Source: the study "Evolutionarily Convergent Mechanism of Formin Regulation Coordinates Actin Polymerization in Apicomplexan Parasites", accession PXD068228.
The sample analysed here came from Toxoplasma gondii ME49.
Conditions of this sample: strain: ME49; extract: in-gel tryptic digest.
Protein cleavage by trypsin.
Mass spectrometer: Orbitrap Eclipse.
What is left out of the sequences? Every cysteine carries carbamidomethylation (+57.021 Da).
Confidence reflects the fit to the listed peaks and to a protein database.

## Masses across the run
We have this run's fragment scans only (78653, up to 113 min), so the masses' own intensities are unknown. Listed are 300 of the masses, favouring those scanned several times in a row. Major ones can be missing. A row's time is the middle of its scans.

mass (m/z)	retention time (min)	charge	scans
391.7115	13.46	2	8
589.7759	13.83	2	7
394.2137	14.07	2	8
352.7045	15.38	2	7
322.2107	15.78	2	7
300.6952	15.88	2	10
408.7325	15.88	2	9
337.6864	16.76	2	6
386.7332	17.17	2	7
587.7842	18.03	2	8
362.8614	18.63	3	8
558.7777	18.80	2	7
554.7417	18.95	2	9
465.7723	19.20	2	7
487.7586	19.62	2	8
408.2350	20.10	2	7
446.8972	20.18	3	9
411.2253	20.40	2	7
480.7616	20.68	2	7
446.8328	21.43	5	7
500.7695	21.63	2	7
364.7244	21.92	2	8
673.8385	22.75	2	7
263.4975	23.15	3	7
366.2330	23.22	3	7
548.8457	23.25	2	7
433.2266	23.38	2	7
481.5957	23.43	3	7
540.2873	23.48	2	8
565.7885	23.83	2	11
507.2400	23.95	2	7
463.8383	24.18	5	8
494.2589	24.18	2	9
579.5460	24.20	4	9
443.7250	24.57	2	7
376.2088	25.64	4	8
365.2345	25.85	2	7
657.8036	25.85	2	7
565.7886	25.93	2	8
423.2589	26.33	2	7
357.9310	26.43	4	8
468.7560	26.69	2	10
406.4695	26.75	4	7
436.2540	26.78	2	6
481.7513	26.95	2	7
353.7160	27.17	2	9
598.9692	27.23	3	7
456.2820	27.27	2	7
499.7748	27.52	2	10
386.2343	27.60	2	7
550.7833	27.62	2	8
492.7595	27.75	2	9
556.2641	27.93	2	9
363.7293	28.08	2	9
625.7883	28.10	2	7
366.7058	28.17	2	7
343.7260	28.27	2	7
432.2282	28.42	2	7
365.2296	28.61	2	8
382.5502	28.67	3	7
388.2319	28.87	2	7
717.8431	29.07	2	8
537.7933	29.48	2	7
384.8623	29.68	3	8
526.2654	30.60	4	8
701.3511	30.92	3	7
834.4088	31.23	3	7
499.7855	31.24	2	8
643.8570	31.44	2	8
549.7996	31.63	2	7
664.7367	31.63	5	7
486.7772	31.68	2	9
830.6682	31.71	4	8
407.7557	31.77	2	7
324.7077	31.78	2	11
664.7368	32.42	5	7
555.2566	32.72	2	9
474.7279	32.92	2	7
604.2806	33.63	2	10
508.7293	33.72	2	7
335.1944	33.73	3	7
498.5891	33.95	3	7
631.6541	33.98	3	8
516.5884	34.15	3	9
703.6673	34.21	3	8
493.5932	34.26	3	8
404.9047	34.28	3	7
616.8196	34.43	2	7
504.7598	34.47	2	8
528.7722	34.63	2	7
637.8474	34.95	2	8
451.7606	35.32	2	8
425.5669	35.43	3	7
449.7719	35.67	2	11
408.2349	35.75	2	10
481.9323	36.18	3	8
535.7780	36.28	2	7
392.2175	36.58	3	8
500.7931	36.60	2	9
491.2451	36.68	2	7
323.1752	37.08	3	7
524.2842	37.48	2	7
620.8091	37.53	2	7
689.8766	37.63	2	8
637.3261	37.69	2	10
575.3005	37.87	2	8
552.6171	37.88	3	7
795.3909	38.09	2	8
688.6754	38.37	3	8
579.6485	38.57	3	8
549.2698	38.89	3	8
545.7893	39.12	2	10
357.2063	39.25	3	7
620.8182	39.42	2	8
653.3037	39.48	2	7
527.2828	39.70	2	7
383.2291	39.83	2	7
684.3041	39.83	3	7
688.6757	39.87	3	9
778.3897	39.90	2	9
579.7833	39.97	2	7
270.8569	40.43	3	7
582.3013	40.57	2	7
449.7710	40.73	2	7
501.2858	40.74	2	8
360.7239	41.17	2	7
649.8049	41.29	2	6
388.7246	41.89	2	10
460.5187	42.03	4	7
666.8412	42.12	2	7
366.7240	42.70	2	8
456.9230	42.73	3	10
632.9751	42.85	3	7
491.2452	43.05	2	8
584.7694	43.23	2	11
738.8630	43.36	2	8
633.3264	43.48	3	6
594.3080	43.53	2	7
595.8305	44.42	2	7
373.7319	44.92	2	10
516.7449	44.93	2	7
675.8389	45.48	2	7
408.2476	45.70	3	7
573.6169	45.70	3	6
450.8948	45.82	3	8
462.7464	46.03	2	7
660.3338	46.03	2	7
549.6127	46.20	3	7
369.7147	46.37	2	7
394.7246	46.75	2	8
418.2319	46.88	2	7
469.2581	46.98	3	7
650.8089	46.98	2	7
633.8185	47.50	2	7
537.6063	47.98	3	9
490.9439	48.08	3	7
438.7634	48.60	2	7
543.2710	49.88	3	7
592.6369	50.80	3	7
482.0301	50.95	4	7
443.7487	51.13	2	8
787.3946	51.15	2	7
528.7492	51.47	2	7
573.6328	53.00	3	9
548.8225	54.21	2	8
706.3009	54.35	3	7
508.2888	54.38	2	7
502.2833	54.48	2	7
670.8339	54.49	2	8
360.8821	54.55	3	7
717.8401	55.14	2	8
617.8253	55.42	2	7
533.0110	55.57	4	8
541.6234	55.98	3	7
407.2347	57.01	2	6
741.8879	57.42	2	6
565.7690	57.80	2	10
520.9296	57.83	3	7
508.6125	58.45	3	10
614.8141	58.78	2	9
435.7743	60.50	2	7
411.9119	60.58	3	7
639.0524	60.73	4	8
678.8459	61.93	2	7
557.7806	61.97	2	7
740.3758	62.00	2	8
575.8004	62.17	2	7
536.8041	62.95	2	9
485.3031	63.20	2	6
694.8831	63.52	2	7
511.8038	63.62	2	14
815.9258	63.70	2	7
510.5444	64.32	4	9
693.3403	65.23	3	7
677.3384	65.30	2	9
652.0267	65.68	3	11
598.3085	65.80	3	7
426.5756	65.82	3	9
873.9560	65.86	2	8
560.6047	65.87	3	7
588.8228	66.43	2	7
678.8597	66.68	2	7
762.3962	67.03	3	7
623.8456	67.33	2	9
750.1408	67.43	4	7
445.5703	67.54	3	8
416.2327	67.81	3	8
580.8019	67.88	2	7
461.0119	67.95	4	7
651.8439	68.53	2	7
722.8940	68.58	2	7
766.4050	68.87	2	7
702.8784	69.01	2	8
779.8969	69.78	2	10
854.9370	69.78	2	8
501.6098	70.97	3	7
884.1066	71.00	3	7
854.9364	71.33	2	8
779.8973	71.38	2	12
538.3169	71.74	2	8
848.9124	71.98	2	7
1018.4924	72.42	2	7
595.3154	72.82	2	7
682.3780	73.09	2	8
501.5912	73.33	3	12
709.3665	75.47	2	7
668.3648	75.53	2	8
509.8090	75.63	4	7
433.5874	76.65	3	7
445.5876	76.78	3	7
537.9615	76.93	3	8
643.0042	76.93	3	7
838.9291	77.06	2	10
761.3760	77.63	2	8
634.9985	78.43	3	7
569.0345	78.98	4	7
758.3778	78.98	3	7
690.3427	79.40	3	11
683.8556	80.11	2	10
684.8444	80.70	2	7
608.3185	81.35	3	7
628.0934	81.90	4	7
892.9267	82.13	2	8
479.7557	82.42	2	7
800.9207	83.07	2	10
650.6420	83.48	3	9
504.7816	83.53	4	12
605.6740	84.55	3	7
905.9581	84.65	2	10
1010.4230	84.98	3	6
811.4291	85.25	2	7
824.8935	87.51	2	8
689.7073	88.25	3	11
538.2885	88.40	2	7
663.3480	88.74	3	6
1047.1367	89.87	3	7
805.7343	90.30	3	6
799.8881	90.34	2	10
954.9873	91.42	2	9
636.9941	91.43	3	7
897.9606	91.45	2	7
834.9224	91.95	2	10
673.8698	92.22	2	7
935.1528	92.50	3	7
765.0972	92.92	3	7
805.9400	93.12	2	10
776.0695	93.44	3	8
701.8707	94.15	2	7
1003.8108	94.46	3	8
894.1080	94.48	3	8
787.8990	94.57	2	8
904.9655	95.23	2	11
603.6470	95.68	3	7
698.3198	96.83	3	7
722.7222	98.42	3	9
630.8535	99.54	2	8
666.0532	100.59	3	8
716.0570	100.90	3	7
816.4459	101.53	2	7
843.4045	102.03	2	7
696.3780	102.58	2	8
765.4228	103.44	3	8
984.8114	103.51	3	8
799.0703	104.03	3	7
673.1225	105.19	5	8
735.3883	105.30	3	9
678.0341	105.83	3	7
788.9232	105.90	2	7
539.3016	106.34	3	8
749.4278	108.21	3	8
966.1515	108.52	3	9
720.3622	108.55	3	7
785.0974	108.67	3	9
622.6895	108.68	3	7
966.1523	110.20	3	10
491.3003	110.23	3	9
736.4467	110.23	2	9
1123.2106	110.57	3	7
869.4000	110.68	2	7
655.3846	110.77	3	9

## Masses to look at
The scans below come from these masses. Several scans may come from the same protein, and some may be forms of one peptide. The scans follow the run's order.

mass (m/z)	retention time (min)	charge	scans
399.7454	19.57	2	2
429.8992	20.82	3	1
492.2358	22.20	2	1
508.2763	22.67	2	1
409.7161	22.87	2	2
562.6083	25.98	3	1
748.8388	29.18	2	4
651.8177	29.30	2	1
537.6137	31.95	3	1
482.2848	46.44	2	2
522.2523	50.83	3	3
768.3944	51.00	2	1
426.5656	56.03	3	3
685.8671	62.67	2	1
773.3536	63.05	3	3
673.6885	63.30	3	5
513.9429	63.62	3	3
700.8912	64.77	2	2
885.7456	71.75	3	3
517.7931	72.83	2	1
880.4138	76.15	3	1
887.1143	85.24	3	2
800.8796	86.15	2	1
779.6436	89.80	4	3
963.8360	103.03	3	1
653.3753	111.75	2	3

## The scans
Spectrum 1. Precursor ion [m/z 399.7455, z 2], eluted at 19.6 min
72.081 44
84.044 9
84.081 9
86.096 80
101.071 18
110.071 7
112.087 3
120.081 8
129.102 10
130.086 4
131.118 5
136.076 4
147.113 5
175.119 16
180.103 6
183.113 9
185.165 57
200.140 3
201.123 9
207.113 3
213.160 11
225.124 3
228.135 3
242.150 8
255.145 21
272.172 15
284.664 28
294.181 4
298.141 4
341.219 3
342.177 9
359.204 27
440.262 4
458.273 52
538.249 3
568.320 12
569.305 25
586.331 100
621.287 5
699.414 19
Annotation: 72.081 -> V immonium, 84.044 -> Q-NH3 immonium, 86.096 -> L/I immonium, 101.071 -> Q immonium, 112.087 -> R-NH3 immonium, 175.119 -> y1, 185.165 -> a2, 200.140 -> internal-QV-CO, 213.160 -> b2, 228.135 -> internal-QV, 242.150 -> internal-LQ, 255.145 -> y2-NH3, 272.172 -> y2, 284.664 -> y5-H2O(2+), 341.219 -> b3, 342.177 -> y3-NH3, 359.204 -> y3, 440.262 -> y4-H2O, 458.273 -> y4, 568.320 -> y5-H2O, 569.305 -> y5-NH3, 586.331 -> y5, 699.414 -> y6
Possible sequences: {"VLQVSPR": "confident"}

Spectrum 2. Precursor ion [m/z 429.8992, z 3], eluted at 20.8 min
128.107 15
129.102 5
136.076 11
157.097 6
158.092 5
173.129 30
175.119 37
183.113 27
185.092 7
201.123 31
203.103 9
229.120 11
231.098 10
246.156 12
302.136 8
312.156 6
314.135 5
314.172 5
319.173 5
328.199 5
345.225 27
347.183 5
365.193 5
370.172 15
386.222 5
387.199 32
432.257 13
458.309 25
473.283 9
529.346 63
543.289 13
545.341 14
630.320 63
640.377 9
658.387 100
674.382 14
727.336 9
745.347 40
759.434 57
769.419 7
Annotation: 136.076 -> Y immonium, 158.092 -> y1-NH3, 175.119 -> y1, 246.156 -> y2, 328.199 -> y3-NH3, 345.225 -> y3, 347.183 -> b3-H2O, 365.193 -> b3, 473.283 -> y4
Possible sequences: {"HVQVSTYQVAR": "confident"}
Likely interfering peptide: VTEAIVAR [z=2] - 201.123 -> b2, 458.309 -> y4, 529.346 -> y5, 658.387 -> y6, 759.434 -> y7

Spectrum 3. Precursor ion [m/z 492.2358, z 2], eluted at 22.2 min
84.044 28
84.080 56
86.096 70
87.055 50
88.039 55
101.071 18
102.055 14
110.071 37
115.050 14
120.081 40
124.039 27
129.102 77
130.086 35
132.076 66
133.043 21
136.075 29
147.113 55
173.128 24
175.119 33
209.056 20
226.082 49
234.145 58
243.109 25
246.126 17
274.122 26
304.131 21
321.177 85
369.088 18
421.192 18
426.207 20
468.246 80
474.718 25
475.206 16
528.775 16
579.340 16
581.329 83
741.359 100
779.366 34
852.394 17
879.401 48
Annotation: 84.044 -> Q-NH3 immonium, 84.080 -> K-NH3 immonium, 86.096 -> L/I immonium, 87.055 -> a1, 101.071 -> Q immonium, 120.081 -> F immonium, 129.102 -> y1-H2O, 130.086 -> y1-NH3, 133.043 -> C(cam) immonium, 147.113 -> y1, 226.082 -> b2-NH3, 234.145 -> y2, 243.109 -> b2, 246.126 -> internal-CL-CO, 274.122 -> internal-CL, 321.177 -> y3, 421.192 -> internal-CLF, 426.207 -> y7-H2O(2+), 468.246 -> y4, 581.329 -> y5, 741.359 -> y6, 852.394 -> y7-NH3
Possible sequences: {"NQCLFSSK": "confident"}

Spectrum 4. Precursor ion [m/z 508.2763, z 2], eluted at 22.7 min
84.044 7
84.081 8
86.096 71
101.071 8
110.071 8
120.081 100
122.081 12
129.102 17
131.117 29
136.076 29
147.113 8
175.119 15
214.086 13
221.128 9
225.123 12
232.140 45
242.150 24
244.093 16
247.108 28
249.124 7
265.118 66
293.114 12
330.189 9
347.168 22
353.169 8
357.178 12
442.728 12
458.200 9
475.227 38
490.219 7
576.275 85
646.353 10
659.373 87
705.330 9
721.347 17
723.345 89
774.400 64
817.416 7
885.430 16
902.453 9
Annotation: 84.044 -> Q-NH3 immonium, 84.081 -> K-NH3 immonium, 86.096 -> L/I immonium, 101.071 -> Q immonium, 129.102 -> y1-H2O, 147.113 -> y1, 225.123 -> b2-NH3, 242.150 -> b2, 330.189 -> y6(2+), 357.178 -> b3, 442.728 -> y8-H2O(2+), 659.373 -> y6, 774.400 -> y7, 885.430 -> y8-NH3, 902.453 -> y8
Possible sequences: {"LQDPSQLSK": "confident"}
Likely interfering peptide: EYFTQDGR [z=2] - 175.119 -> y1, 232.140 -> y2, 293.114 -> b2, 347.168 -> y3, 475.227 -> y4, 576.275 -> y5, 723.345 -> y6

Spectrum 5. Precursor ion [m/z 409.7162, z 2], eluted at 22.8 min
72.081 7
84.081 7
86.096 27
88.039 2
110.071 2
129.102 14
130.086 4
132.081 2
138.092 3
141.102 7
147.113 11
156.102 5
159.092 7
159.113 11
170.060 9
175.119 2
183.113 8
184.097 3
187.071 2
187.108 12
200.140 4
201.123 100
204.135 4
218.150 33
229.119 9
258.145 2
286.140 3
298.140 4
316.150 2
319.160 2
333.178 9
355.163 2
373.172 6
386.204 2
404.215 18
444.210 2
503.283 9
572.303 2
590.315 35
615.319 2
Annotation: 84.081 -> K-NH3 immonium, 86.096 -> L/I immonium, 88.039 -> a1, 129.102 -> y1-H2O, 130.086 -> y1-NH3, 147.113 -> y1, 187.071 -> internal-GE, 201.123 -> a2, 229.119 -> b2, 258.145 -> y2-H2O, 298.140 -> b3-H2O, 316.150 -> b3, 333.178 -> y3, 355.163 -> b4-H2O, 373.172 -> b4, 503.283 -> y5, 572.303 -> y6-H2O, 590.315 -> y6
Possible sequences: {"DLSGLGEK": "likely"}

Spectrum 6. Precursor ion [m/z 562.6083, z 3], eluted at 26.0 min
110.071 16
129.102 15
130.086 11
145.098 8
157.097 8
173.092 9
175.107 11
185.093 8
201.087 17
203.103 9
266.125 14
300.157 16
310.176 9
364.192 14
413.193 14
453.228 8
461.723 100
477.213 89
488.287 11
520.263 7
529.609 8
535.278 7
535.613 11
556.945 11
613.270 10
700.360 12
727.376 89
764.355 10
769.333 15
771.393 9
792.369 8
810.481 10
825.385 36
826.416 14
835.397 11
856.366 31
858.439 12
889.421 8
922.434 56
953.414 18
Annotation: 110.071 -> H immonium, 266.125 -> b3, 461.723 -> b9(2+), 488.287 -> y4, 535.278 -> internal-HIFH, 700.360 -> y6-CH4SO, 764.355 -> y6, 835.397 -> y7, 922.434 -> y8
Possible sequences: {"AGHIFHTSAEM(ox)DVVR": "probable"}

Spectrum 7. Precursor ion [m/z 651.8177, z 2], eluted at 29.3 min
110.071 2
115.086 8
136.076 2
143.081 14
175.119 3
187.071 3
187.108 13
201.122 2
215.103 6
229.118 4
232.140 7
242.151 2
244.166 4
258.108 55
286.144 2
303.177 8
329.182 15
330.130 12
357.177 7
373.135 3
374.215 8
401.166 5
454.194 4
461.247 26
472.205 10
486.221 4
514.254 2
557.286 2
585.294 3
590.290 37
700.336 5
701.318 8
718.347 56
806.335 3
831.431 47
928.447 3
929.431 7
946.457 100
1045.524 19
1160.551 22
Annotation: 115.086 -> a2, 143.081 -> b2, 175.119 -> y1, 187.071 -> internal-AD, 187.108 -> internal-DV-CO, 201.122 -> internal-DL-CO, 215.103 -> internal-DV, 229.118 -> internal-DL, 232.140 -> y2, 242.151 -> internal-LQ, 258.108 -> b3, 303.177 -> y3, 329.182 -> a4, 330.130 -> internal-DVD, 357.177 -> b4, 374.215 -> y4, 401.166 -> internal-ADVD, 454.194 -> b5-H2O, 461.247 -> y5, 472.205 -> b5, 486.221 -> internal-DLQE, 585.294 -> b6, 590.290 -> y6, 700.336 -> y7-H2O, 701.318 -> y7-NH3, 718.347 -> y7, 831.431 -> y8, 928.447 -> y9-H2O, 929.431 -> b9, 946.457 -> y9, 1045.524 -> y10, 1160.551 -> y11
Possible sequences: {"AADVDLQESAAGR": "confident"}

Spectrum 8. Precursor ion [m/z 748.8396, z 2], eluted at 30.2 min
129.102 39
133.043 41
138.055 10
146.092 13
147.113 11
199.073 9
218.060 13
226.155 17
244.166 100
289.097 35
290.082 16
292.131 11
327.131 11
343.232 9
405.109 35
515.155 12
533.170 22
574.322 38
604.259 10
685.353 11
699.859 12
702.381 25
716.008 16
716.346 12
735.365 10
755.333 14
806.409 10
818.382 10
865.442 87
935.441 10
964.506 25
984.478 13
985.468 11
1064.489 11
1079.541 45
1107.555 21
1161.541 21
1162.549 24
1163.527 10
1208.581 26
Annotation: 129.102 -> y1-H2O, 133.043 -> C(cam) immonium, 147.113 -> y1, 218.060 -> internal-GC, 226.155 -> y2-H2O, 244.166 -> y2, 289.097 -> b3, 290.082 -> internal-CE, 292.131 -> internal-YQ, 343.232 -> y3, 405.109 -> internal-CED, 515.155 -> b5-H2O, 533.170 -> b5, 574.322 -> y6, 685.353 -> y7-NH3, 702.381 -> y7, 865.442 -> y8, 964.506 -> y9, 1079.541 -> y10, 1208.581 -> y11
Possible sequences: {"AGCEDVYQGSSVPK": "confident"}

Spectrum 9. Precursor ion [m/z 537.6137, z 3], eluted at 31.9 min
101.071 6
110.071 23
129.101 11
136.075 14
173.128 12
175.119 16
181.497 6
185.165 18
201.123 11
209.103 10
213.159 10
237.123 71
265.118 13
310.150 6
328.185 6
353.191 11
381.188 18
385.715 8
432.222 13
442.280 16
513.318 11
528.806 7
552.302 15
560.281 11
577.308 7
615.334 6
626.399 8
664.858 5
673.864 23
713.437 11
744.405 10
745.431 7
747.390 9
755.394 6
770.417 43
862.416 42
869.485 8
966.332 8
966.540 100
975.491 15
Annotation: 101.071 -> Q immonium, 110.071 -> H immonium, 136.075 -> Y immonium, 175.119 -> y1, 209.103 -> internal-AH, 237.123 -> a2, 265.118 -> b2, 310.150 -> internal-TAH, 381.188 -> internal-ATAH, 385.715 -> y7(2+), 432.222 -> y4, 552.302 -> y10(2+), 560.281 -> y5, 664.858 -> y13-H2O(2+), 673.864 -> y13(2+), 755.394 -> y14(2+), 770.417 -> y7, 869.485 -> y8, 966.540 -> y9
Possible sequences: {"TYATAHPVPLQAGER": "confident"}

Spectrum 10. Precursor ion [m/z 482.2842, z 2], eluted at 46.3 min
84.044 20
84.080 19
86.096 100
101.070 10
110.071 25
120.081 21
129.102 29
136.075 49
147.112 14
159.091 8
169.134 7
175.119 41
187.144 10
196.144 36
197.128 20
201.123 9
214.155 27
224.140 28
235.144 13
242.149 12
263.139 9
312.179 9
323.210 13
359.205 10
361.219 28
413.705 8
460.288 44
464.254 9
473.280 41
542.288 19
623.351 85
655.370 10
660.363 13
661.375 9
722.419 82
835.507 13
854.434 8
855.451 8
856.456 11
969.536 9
Annotation: 84.044 -> Q-NH3 immonium, 86.096 -> L/I immonium, 101.070 -> a1, 136.075 -> Y immonium, 175.119 -> y1, 214.155 -> a2, 224.140 -> b2-H2O, 235.144 -> internal-VY-CO, 242.149 -> b2, 263.139 -> internal-VY, 312.179 -> y5(2+), 323.210 -> b3-H2O, 361.219 -> y3, 460.288 -> y4, 473.280 -> prec-H2O(2+), 623.351 -> y5, 722.419 -> y6, 835.507 -> y7
Possible sequences: {"QLVYVSVR": "confident"}

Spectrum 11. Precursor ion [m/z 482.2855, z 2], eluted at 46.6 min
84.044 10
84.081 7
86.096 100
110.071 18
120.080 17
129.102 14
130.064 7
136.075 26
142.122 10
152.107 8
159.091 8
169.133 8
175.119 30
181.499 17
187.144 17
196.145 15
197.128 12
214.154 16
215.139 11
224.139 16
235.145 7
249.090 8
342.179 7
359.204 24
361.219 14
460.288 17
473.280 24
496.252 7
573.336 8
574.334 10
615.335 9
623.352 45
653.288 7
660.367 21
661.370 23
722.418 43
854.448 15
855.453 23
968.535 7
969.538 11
Same precursor as scan 10 and at about the same time. The peaks in common include scan 10's y1, y3, y4, y5 and y6.
Annotation: 84.044 -> Q-NH3 immonium, 86.096 -> L/I immonium, 136.075 -> Y immonium, 175.119 -> y1, 214.154 -> a2, 224.139 -> b2-H2O, 361.219 -> y3, 460.288 -> y4, 473.280 -> prec-H2O(2+), 623.352 -> y5, 722.418 -> y6
Possible sequences: {"QLVYVSVR": "confident"}
Likely interfering peptide: LTM(ox)LLGHSTLPSR [z=3] - 215.139 -> b2, 359.204 -> y3, 573.336 -> y5, 660.367 -> y6, 854.448 -> y8

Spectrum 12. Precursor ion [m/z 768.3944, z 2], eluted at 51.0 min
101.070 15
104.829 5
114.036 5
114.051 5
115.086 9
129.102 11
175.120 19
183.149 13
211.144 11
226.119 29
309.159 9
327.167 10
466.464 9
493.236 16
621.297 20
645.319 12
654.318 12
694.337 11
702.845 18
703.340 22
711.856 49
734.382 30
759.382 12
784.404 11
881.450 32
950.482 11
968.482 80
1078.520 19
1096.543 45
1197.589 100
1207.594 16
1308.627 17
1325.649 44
Annotation: 101.070 -> Q immonium, 175.120 -> y1, 183.149 -> a2, 211.144 -> b2, 226.119 -> internal-PQ, 309.159 -> internal-PQT-H2O, 327.167 -> internal-PQT, 493.236 -> y5, 621.297 -> y6, 654.318 -> y12-H2O(2+), 702.845 -> y13-H2O(2+), 703.340 -> y13-NH3(2+), 711.856 -> y13(2+), 734.382 -> y7, 784.404 -> b7-H2O, 881.450 -> y8, 968.482 -> y9, 1096.543 -> y10, 1197.589 -> y11, 1308.627 -> y12-NH3, 1325.649 -> y12
Possible sequences: {"LPQTQSFLQSSGSR": "confident"}

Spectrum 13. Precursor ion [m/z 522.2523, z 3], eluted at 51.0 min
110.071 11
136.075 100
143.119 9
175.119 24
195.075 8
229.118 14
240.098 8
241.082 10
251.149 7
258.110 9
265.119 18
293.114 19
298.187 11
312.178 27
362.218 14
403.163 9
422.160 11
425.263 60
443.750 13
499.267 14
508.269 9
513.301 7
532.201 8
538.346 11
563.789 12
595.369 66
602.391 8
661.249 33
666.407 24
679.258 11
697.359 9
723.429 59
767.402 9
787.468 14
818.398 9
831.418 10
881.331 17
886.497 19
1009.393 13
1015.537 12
Annotation: 110.071 -> H immonium, 136.075 -> Y immonium, 175.119 -> y1, 240.098 -> b2-H2O, 241.082 -> b2-NH3, 251.149 -> internal-LH, 258.110 -> b2, 265.119 -> internal-EY-CO, 293.114 -> internal-EY, 298.187 -> y5(2+), 312.178 -> y2, 362.218 -> y7(2+), 403.163 -> b3-H2O, 422.160 -> internal-EYE, 425.263 -> y3, 443.750 -> y8(2+), 499.267 -> y9-H2O(2+), 508.269 -> y9(2+), 532.201 -> b4-H2O, 538.346 -> y4, 563.789 -> y10-H2O(2+), 595.369 -> y5, 661.249 -> b5-H2O, 666.407 -> y6, 679.258 -> b5, 723.429 -> y7, 881.331 -> b7-H2O, 886.497 -> y8, 1009.393 -> b9-H2O, 1015.537 -> y9
Possible sequences: {"QEYEEYGAGILHR": "confident"}

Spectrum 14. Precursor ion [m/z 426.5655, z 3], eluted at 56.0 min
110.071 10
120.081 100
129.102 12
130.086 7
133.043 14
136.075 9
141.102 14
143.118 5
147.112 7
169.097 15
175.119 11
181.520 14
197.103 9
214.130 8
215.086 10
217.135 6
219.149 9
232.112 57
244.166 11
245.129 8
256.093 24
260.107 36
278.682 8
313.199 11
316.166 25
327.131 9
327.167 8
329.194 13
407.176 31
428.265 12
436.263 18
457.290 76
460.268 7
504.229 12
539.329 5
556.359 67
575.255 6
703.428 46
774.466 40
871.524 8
Annotation: 120.081 -> F immonium, 129.102 -> y1-H2O, 130.086 -> y1-NH3, 133.043 -> a1, 141.102 -> internal-PA-CO, 147.112 -> y1, 169.097 -> internal-PA, 214.130 -> internal-GR, 217.135 -> internal-FP-CO, 232.112 -> a2, 244.166 -> y2, 245.129 -> internal-FP, 260.107 -> b2, 278.682 -> y5(2+), 313.199 -> internal-VGR, 316.166 -> internal-FPA, 407.176 -> b3, 436.263 -> y8(2+), 457.290 -> y4, 460.268 -> internal-FVGR, 504.229 -> b4, 539.329 -> y5-NH3, 556.359 -> y5, 703.428 -> y6, 774.466 -> y7, 871.524 -> y8
Possible sequences: {"CVFPAFVGRPK": "confident"}

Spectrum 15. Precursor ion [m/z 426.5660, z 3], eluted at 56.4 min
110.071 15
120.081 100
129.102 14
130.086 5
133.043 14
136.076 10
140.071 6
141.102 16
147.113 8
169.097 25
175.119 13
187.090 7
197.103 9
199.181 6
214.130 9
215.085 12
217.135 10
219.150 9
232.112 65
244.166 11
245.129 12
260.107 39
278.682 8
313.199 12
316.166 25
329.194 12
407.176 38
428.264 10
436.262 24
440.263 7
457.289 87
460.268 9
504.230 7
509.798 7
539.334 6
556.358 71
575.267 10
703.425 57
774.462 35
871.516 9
The same precursor as scan 14 and at about the same time. The peaks in common include that scan's y2, y4, y5, y5(2+), y6, y7, y8 and y8(2+).
Annotation: 120.081 -> F immonium, 129.102 -> y1-H2O, 130.086 -> y1-NH3, 133.043 -> a1, 141.102 -> internal-PA-CO, 147.113 -> y1, 169.097 -> internal-PA, 214.130 -> internal-GR, 217.135 -> internal-FP-CO, 232.112 -> a2, 244.166 -> y2, 245.129 -> internal-FP, 260.107 -> b2, 278.682 -> y5(2+), 313.199 -> internal-VGR, 316.166 -> internal-FPA, 407.176 -> b3, 436.262 -> y8(2+), 440.263 -> y4-NH3, 457.289 -> y4, 460.268 -> internal-FVGR, 504.230 -> b4, 509.798 -> y9(2+), 539.334 -> y5-NH3, 556.358 -> y5, 575.267 -> b5, 703.425 -> y6, 774.462 -> y7, 871.516 -> y8
Possible sequences: {"CVFPAFVGRPK": "confident"}

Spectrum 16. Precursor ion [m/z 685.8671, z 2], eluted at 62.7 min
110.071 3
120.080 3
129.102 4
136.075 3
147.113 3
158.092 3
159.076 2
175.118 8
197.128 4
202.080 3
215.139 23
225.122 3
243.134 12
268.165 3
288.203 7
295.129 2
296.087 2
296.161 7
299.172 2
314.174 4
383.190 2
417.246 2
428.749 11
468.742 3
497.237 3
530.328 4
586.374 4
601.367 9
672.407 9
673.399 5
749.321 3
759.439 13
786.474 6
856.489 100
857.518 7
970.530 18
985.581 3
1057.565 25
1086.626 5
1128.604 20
Annotation: 158.092 -> y1-NH3, 159.076 -> internal-AS, 175.118 -> y1, 202.080 -> internal-SN, 215.139 -> a2, 225.122 -> b2-H2O, 243.134 -> b2, 288.203 -> y2, 296.161 -> b3-H2O, 314.174 -> b3, 383.190 -> b4-H2O, 417.246 -> y3, 428.749 -> y8(2+), 497.237 -> b5-H2O, 530.328 -> y4, 601.367 -> y5, 672.407 -> y6, 759.439 -> y7, 856.489 -> y8, 970.530 -> y9, 1057.565 -> y10, 1128.604 -> y11
Possible sequences: {"ELASNPSAALELR": "confident"}

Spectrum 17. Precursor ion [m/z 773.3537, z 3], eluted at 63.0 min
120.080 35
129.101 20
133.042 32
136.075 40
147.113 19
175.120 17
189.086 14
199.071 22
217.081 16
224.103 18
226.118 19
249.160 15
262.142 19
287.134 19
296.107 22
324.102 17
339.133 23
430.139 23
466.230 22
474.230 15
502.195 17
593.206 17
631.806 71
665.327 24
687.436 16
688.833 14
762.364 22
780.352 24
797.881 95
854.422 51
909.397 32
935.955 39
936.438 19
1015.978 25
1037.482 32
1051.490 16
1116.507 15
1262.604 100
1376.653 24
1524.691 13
Annotation: 120.080 -> F immonium, 129.101 -> y1-H2O, 133.042 -> C(cam) immonium, 136.075 -> Y immonium, 147.113 -> y1, 189.086 -> a2, 199.071 -> b2-H2O, 217.081 -> b2, 226.118 -> internal-PQ, 262.142 -> y2, 296.107 -> internal-CY-CO, 324.102 -> internal-CY, 430.139 -> b4-H2O, 466.230 -> y4, 593.206 -> b5-H2O, 631.806 -> y11(2+), 665.327 -> y6, 688.833 -> y12(2+), 762.364 -> y13(2+), 780.352 -> y7, 797.881 -> y14(2+), 854.422 -> y15(2+), 909.397 -> y8, 935.955 -> y16(2+), 1015.978 -> y17(2+), 1037.482 -> y9, 1051.490 -> y18(2+), 1262.604 -> y11, 1376.653 -> y12
Possible sequences: {"ESACYIAFNPQKEDAQGFDK": "confident"}

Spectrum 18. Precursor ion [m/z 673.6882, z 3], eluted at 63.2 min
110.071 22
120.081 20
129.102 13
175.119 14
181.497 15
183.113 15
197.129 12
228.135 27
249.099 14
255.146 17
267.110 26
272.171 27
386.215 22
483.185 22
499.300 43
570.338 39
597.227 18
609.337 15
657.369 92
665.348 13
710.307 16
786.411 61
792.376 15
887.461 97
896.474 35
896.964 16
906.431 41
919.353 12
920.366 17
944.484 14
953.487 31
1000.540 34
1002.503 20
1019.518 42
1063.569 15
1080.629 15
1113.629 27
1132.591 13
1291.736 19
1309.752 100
Annotation: 110.071 -> H immonium, 175.119 -> y1, 197.129 -> internal-PV, 228.135 -> b2, 249.099 -> internal-EH-H2O, 255.146 -> y2-NH3, 267.110 -> internal-EH, 272.171 -> y2, 386.215 -> y3, 483.185 -> internal-SEEH, 499.300 -> y4, 570.338 -> y5, 657.369 -> y6, 710.307 -> b6, 786.411 -> y7, 887.461 -> y8, 896.474 -> y16(2+), 906.431 -> b8, 944.484 -> y17-H2O(2+), 953.487 -> y17(2+), 1000.540 -> y9, 1019.518 -> b9, 1113.629 -> y10, 1132.591 -> b10, 1291.736 -> y12-H2O, 1309.752 -> y12
Possible sequences: {"INSEEHPVLLTESALNPR": "confident"}

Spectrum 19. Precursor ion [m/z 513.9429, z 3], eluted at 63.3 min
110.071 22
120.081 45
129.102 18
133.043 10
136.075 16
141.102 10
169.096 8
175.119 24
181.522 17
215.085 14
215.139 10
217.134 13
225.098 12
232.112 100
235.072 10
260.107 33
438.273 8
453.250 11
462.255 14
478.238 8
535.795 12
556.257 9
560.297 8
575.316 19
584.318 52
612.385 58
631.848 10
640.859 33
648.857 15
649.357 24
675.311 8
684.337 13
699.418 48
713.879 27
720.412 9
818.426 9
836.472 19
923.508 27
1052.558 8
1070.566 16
Annotation: 110.071 -> H immonium, 120.081 -> F immonium, 133.043 -> a1, 175.119 -> y1, 225.098 -> internal-SH, 232.112 -> a2, 260.107 -> b2, 438.273 -> internal-PVLQ, 453.250 -> y8-H2O(2+), 462.255 -> y8(2+), 535.795 -> y9(2+), 575.316 -> y10-H2O(2+), 584.318 -> y10(2+), 612.385 -> y5, 631.848 -> y11-H2O(2+), 640.859 -> y11(2+), 699.418 -> y6, 836.472 -> y7, 923.508 -> y8, 1052.558 -> y9-H2O, 1070.566 -> y9
Possible sequences: {"CVLPFSHSPVLQR": "confident"}

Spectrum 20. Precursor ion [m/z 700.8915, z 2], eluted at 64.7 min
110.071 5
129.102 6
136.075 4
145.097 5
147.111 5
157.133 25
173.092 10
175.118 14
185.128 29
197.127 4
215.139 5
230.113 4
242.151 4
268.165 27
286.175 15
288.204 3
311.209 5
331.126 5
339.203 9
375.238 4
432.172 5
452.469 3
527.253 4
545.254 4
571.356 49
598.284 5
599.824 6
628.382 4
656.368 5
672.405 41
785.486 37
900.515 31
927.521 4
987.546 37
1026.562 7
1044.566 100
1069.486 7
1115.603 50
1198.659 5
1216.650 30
Annotation: 145.097 -> internal-TA-CO, 157.133 -> a2, 173.092 -> internal-TA, 175.118 -> y1, 185.128 -> b2, 197.127 -> internal-PV, 215.139 -> internal-LT, 230.113 -> internal-TAG, 268.165 -> b3-H2O, 286.175 -> b3, 288.204 -> y2, 331.126 -> internal-AGSD, 339.203 -> b4-H2O, 375.238 -> y3, 571.356 -> y5, 598.284 -> b7-H2O, 599.824 -> y12-H2O(2+), 656.368 -> y13-H2O(2+), 672.405 -> y6, 785.486 -> y7, 900.515 -> y8, 987.546 -> y9, 1044.566 -> y10, 1115.603 -> y11, 1216.650 -> y12
Possible sequences: {"ALTAGSDITPVSLR": "confident"}

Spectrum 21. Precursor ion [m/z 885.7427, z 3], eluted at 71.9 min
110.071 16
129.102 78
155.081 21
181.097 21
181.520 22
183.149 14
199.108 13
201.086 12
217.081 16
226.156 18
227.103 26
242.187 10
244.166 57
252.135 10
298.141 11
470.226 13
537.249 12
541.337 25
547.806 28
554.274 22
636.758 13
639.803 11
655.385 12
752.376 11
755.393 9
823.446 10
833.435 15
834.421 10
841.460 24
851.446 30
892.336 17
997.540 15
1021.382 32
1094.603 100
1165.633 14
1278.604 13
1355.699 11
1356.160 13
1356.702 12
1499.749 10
Annotation: 129.102 -> y1-H2O, 155.081 -> internal-PG, 181.097 -> internal-PT-H2O, 199.108 -> internal-PT, 201.086 -> internal-AE, 226.156 -> y2-H2O, 227.103 -> internal-EP, 244.166 -> y2, 298.141 -> internal-EAP, 470.226 -> internal-PTAAE, 541.337 -> y5, 547.806 -> y10(2+), 554.274 -> internal-PGVWN, 655.385 -> y6, 823.446 -> y7-H2O, 841.460 -> y7, 892.336 -> b8, 997.540 -> y9, 1021.382 -> b9, 1094.603 -> y10, 1165.633 -> y11, 1278.604 -> y24(2+)
Possible sequences: {"VDEM(ox)SQGEEPTAAEAPGVWNPTVPK": "probable"}

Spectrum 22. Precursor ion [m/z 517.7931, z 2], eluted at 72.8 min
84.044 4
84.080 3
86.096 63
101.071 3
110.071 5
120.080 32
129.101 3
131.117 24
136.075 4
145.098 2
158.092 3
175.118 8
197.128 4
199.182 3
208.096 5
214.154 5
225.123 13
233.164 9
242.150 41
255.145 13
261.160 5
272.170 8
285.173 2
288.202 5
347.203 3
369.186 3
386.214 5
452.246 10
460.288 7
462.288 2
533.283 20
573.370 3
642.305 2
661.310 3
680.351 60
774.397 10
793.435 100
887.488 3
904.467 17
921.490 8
Annotation: 84.044 -> Q-NH3 immonium, 86.096 -> L/I immonium, 101.071 -> Q immonium, 120.080 -> F immonium, 158.092 -> y1-NH3, 175.118 -> y1, 214.154 -> a2, 225.123 -> b2-NH3, 233.164 -> internal-IF-CO, 242.150 -> b2, 255.145 -> y2-NH3, 261.160 -> internal-IF, 272.170 -> y2, 369.186 -> y3-NH3, 386.214 -> y3, 533.283 -> y4, 680.351 -> y5, 793.435 -> y6, 904.467 -> y7-NH3, 921.490 -> y7
Possible sequences: {"LQIFFNPR": "confident"}

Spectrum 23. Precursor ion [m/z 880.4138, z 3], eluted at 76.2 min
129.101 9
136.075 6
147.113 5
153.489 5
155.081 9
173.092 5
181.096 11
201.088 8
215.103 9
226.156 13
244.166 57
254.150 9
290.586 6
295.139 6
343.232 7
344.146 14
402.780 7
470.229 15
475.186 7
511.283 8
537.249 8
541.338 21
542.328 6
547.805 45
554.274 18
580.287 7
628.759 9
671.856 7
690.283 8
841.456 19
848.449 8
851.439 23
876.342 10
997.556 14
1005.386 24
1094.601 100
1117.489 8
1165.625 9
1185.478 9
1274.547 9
Against scan 21, this peptide measures about 15.99 Da lighter. Shared peaks include that scan's y2, y5, y7, y9, y10, y10(2+) and y11. Shifted by that mass: that scan's b8 to 876.342, b9 to 1005.386.
Annotation: 129.101 -> y1-H2O, 147.113 -> y1, 155.081 -> internal-PG, 173.092 -> internal-TA, 201.088 -> internal-AE, 215.103 -> b2, 226.156 -> y2-H2O, 244.166 -> y2, 254.150 -> internal-PGV, 343.232 -> y3, 344.146 -> b3, 470.229 -> internal-PTAAE, 475.186 -> b4, 541.338 -> y5, 547.805 -> y10(2+), 554.274 -> internal-PGVWN, 690.283 -> b6, 841.456 -> y7, 876.342 -> b8, 997.556 -> y9, 1005.386 -> b9, 1094.601 -> y10, 1165.625 -> y11, 1185.478 -> b11-H2O
Possible sequences: {"VDEMSQGEEPTAAEAPGVWNPTVPK": "confident"}

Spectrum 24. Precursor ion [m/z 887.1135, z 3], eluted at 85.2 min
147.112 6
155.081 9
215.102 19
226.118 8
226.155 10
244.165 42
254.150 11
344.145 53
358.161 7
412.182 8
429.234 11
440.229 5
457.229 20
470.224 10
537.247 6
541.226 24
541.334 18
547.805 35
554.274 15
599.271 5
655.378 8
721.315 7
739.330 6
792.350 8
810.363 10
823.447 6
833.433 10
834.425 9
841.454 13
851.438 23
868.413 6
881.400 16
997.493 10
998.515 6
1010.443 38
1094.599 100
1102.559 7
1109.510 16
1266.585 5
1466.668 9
Annotation: 147.112 -> y1, 155.081 -> internal-PG, 215.102 -> b2, 226.118 -> internal-PQ, 226.155 -> y2-H2O, 244.165 -> y2, 254.150 -> internal-VPG, 344.145 -> b3, 358.161 -> internal-DEI, 412.182 -> internal-PQGE, 429.234 -> a4, 440.229 -> internal-PGVW, 457.229 -> b4, 470.224 -> internal-PTAAE, 541.226 -> internal-PQGEE, 541.334 -> y5, 547.805 -> y10(2+), 554.274 -> internal-PGVWN, 655.378 -> y6, 823.447 -> y7-H2O, 841.454 -> y7, 868.413 -> b8, 1094.599 -> y10, 1266.585 -> b12, 1466.668 -> b14
Possible sequences: {"VDEIPQGEEPTAAEVPGVWNPTVPK": "confident"}

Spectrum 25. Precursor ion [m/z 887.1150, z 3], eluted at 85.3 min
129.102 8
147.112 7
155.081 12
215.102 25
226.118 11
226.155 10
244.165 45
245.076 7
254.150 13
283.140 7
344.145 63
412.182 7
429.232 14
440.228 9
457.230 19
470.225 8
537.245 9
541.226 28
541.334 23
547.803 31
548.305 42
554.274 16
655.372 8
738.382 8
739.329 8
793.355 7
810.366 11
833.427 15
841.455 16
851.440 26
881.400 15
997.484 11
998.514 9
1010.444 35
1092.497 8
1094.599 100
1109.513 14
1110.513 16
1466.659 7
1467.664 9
Same precursor as scan 24 and at about the same time. The peaks in common include that scan's b14, y1, y2, y5, y6, y7, y10 and y10(2+).
Annotation: 129.102 -> y1-H2O, 147.112 -> y1, 155.081 -> internal-PG, 215.102 -> b2, 226.118 -> internal-PQ, 226.155 -> y2-H2O, 244.165 -> y2, 245.076 -> internal-DE, 254.150 -> internal-VPG, 283.140 -> internal-PQG, 344.145 -> b3, 412.182 -> internal-PQGE, 429.232 -> a4, 440.228 -> internal-PGVW, 457.230 -> b4, 470.225 -> internal-PTAAE, 541.226 -> internal-PQGEE, 541.334 -> y5, 547.803 -> y10(2+), 548.305 -> y10(2+) M+1, 554.274 -> internal-PGVWN, 655.372 -> y6, 841.455 -> y7, 1094.599 -> y10, 1466.659 -> b14, 1467.664 -> b14 M+1
Possible sequences: {"VDEIPQGEEPTAAEVPGVWNPTVPK": "probable"}

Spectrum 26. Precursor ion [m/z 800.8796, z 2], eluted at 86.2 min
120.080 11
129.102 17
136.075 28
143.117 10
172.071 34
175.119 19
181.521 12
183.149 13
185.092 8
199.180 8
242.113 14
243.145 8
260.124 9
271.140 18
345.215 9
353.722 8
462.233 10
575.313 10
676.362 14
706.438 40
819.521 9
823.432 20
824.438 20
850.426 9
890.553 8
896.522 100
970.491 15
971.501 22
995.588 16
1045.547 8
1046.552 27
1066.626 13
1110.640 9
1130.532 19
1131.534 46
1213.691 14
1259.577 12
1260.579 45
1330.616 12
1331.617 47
Annotation: 120.080 -> F immonium, 172.071 -> b2, 175.119 -> y1, 243.145 -> a3, 271.140 -> b3, 462.233 -> y4, 575.313 -> y5, 676.362 -> y6, 823.432 -> y7, 824.438 -> y7 M+1, 970.491 -> y8, 1130.532 -> y9, 1259.577 -> y10, 1330.616 -> y11
Possible sequences: {"GNVAECFFTLTGER": "probable"}

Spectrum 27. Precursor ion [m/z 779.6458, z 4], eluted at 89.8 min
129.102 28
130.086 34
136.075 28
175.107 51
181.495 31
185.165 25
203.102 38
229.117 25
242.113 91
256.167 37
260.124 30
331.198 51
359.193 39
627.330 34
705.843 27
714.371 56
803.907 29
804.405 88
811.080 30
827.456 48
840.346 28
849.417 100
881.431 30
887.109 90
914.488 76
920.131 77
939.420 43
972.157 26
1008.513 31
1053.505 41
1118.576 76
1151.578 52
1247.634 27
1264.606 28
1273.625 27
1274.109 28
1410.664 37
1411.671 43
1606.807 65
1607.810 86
Annotation: 136.075 -> Y immonium, 175.107 -> a2, 203.102 -> b2, 229.117 -> internal-LD, 242.113 -> b3-H2O, 256.167 -> internal-GVV, 260.124 -> b3, 331.198 -> a4, 359.193 -> b4, 705.843 -> b15(2+), 714.371 -> y6, 803.907 -> b17(2+), 827.456 -> y7, 914.488 -> y8, 1118.576 -> y10, 1264.606 -> y24-NH3(2+), 1606.807 -> b17, 1607.810 -> b17 M+1
Possible sequences: {"TTGVVLDSGDGVTHAVPVYEGFSLSHAIMR": "probable"}

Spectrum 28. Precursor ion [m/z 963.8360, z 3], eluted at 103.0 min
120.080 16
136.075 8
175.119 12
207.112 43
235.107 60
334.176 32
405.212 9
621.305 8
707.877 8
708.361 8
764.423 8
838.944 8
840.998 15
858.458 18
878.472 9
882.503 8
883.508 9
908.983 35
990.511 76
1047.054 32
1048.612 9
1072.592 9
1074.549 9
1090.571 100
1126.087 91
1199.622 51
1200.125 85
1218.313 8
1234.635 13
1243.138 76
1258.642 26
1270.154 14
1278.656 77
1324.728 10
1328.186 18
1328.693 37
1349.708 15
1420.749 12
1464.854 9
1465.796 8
Annotation: 120.080 -> F immonium, 136.075 -> Y immonium, 175.119 -> y1, 207.112 -> a2, 235.107 -> b2, 334.176 -> b3, 405.212 -> b4, 621.305 -> b6-H2O, 707.877 -> y13(2+), 764.423 -> y14(2+), 858.458 -> y16(2+), 908.983 -> y17(2+), 990.511 -> y18(2+), 1047.054 -> y19(2+), 1074.549 -> y10, 1090.571 -> y20(2+), 1126.087 -> y21(2+), 1199.622 -> y22(2+), 1200.125 -> y22(2+) M+1, 1234.635 -> y23-NH3(2+), 1243.138 -> y23(2+), 1258.642 -> y12, 1270.154 -> y24-NH3(2+), 1278.656 -> y24(2+), 1328.186 -> y25(2+), 1328.693 -> y25(2+) M+1
Possible sequences: {"SFVASFASLYTSTIRPSPAFVSPETAR": "confident"}

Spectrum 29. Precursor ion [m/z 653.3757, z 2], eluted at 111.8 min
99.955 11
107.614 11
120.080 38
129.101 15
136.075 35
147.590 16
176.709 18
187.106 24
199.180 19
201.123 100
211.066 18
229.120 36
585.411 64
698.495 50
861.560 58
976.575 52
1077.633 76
Annotation: 136.075 -> Y immonium, 201.123 -> a2, 229.120 -> b2, 585.411 -> y5, 698.495 -> y6, 861.560 -> y7, 1077.633 -> y9
Possible sequences: {"DITDYLALLLR": "confident"}

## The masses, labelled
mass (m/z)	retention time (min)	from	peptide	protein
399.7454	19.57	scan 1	VLQVSPR	Uncharacterized protein (S8GFU2)
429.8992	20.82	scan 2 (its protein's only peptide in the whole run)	HVQVSTYQVAR	Sugar phosphate transporter domain-containing protein (S8F229) (rests on one peptide)
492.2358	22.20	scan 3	NQCLFSSK	Uncharacterized protein (S8GFU2)
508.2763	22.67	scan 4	LQDPSQLSK	Uncharacterized protein (S8GFU2)
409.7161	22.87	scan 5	DLSGLGEK (uncertain)	-
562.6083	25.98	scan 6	AGHIFHTSAEM(ox)DVVR	ARP1
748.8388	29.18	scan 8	AGCEDVYQGSSVPK	Uncharacterized protein (S8GFU2)
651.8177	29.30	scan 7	AADVDLQESAAGR	Uncharacterized protein (S8GFU2)
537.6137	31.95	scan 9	TYATAHPVPLQAGER	MIZ/SP-RING zinc finger domain-containing protein (S8GPW1)
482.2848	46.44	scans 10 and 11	QLVYVSVR	Uncharacterized protein (S8GFU2)
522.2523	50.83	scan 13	QEYEEYGAGILHR	ARP1
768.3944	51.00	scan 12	LPQTQSFLQSSGSR	Uncharacterized protein (S8GFU2)
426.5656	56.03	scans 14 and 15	CVFPAFVGRPK	ARP1
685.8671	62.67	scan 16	ELASNPSAALELR	MIZ/SP-RING zinc finger domain-containing protein (S8GPW1)
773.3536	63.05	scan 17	ESACYIAFNPQKEDAQGFDK	ARP1
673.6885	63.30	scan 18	INSEEHPVLLTESALNPR	ARP1
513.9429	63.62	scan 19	CVLPFSHSPVLQR	MIZ/SP-RING zinc finger domain-containing protein (S8GPW1)
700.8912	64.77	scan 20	ALTAGSDITPVSLR	MIZ/SP-RING zinc finger domain-containing protein (S8GPW1)
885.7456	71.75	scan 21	VDEM(ox)SQGEEPTAAEAPGVWNPTVPK	AT hook motif domain-containing protein (S8ESJ7)
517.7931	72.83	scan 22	LQIFFNPR	MIZ/SP-RING zinc finger domain-containing protein (S8GPW1)
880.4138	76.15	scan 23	VDEMSQGEEPTAAEAPGVWNPTVPK	AT hook motif domain-containing protein (S8ESJ7)
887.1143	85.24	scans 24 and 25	VDEIPQGEEPTAAEVPGVWNPTVPK	AT hook motif domain-containing protein (S8ESJ7)
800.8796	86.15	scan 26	GNVAECFFTLTGER	Uncharacterized protein (S8GFU2)
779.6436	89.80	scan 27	TTGVVLDSGDGVTHAVPVYEGFSLSHAIMR	ARP1
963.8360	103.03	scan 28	SFVASFASLYTSTIRPSPAFVSPETAR	Uncharacterized protein (S8GFU2)
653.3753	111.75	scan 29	DITDYLALLLR	ARP1

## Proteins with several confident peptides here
- Scans 1, 3, 4, 7, 8, 10, 11, 12, 26 and 28: 9 peptides of Uncharacterized protein (TGME49_240510, S8GFU2). These scans cover residues 129-155, 244-251, 311-337, 421-427, 563-570, 592-605, 801-814 and 940-948 of its 1239 residues.
- Scans 6, 13, 14, 15, 17, 18, 27 and 29: 7 peptides of Actin-related protein ARP1 (ARP1, A0A125YU22). These scans cover residues 38-48, 104-121, 156-185, 192-202, 204-218, 222-241 and 368-380 of its 383 residues.
- Scans 9, 16, 19, 20 and 22: 5 peptides of MIZ/SP-RING zinc finger domain-containing protein (TGME49_244910, S8GPW1). These scans cover residues 301-315, 842-867, 887-894 and 897-910 of its 1304 residues.
- Scans 21, 23, 24 and 25: 2 peptides of AT hook motif domain-containing protein (TGME49_278750, S8ESJ7). These scans cover residues 360-384 and 535-559 of its 599 residues.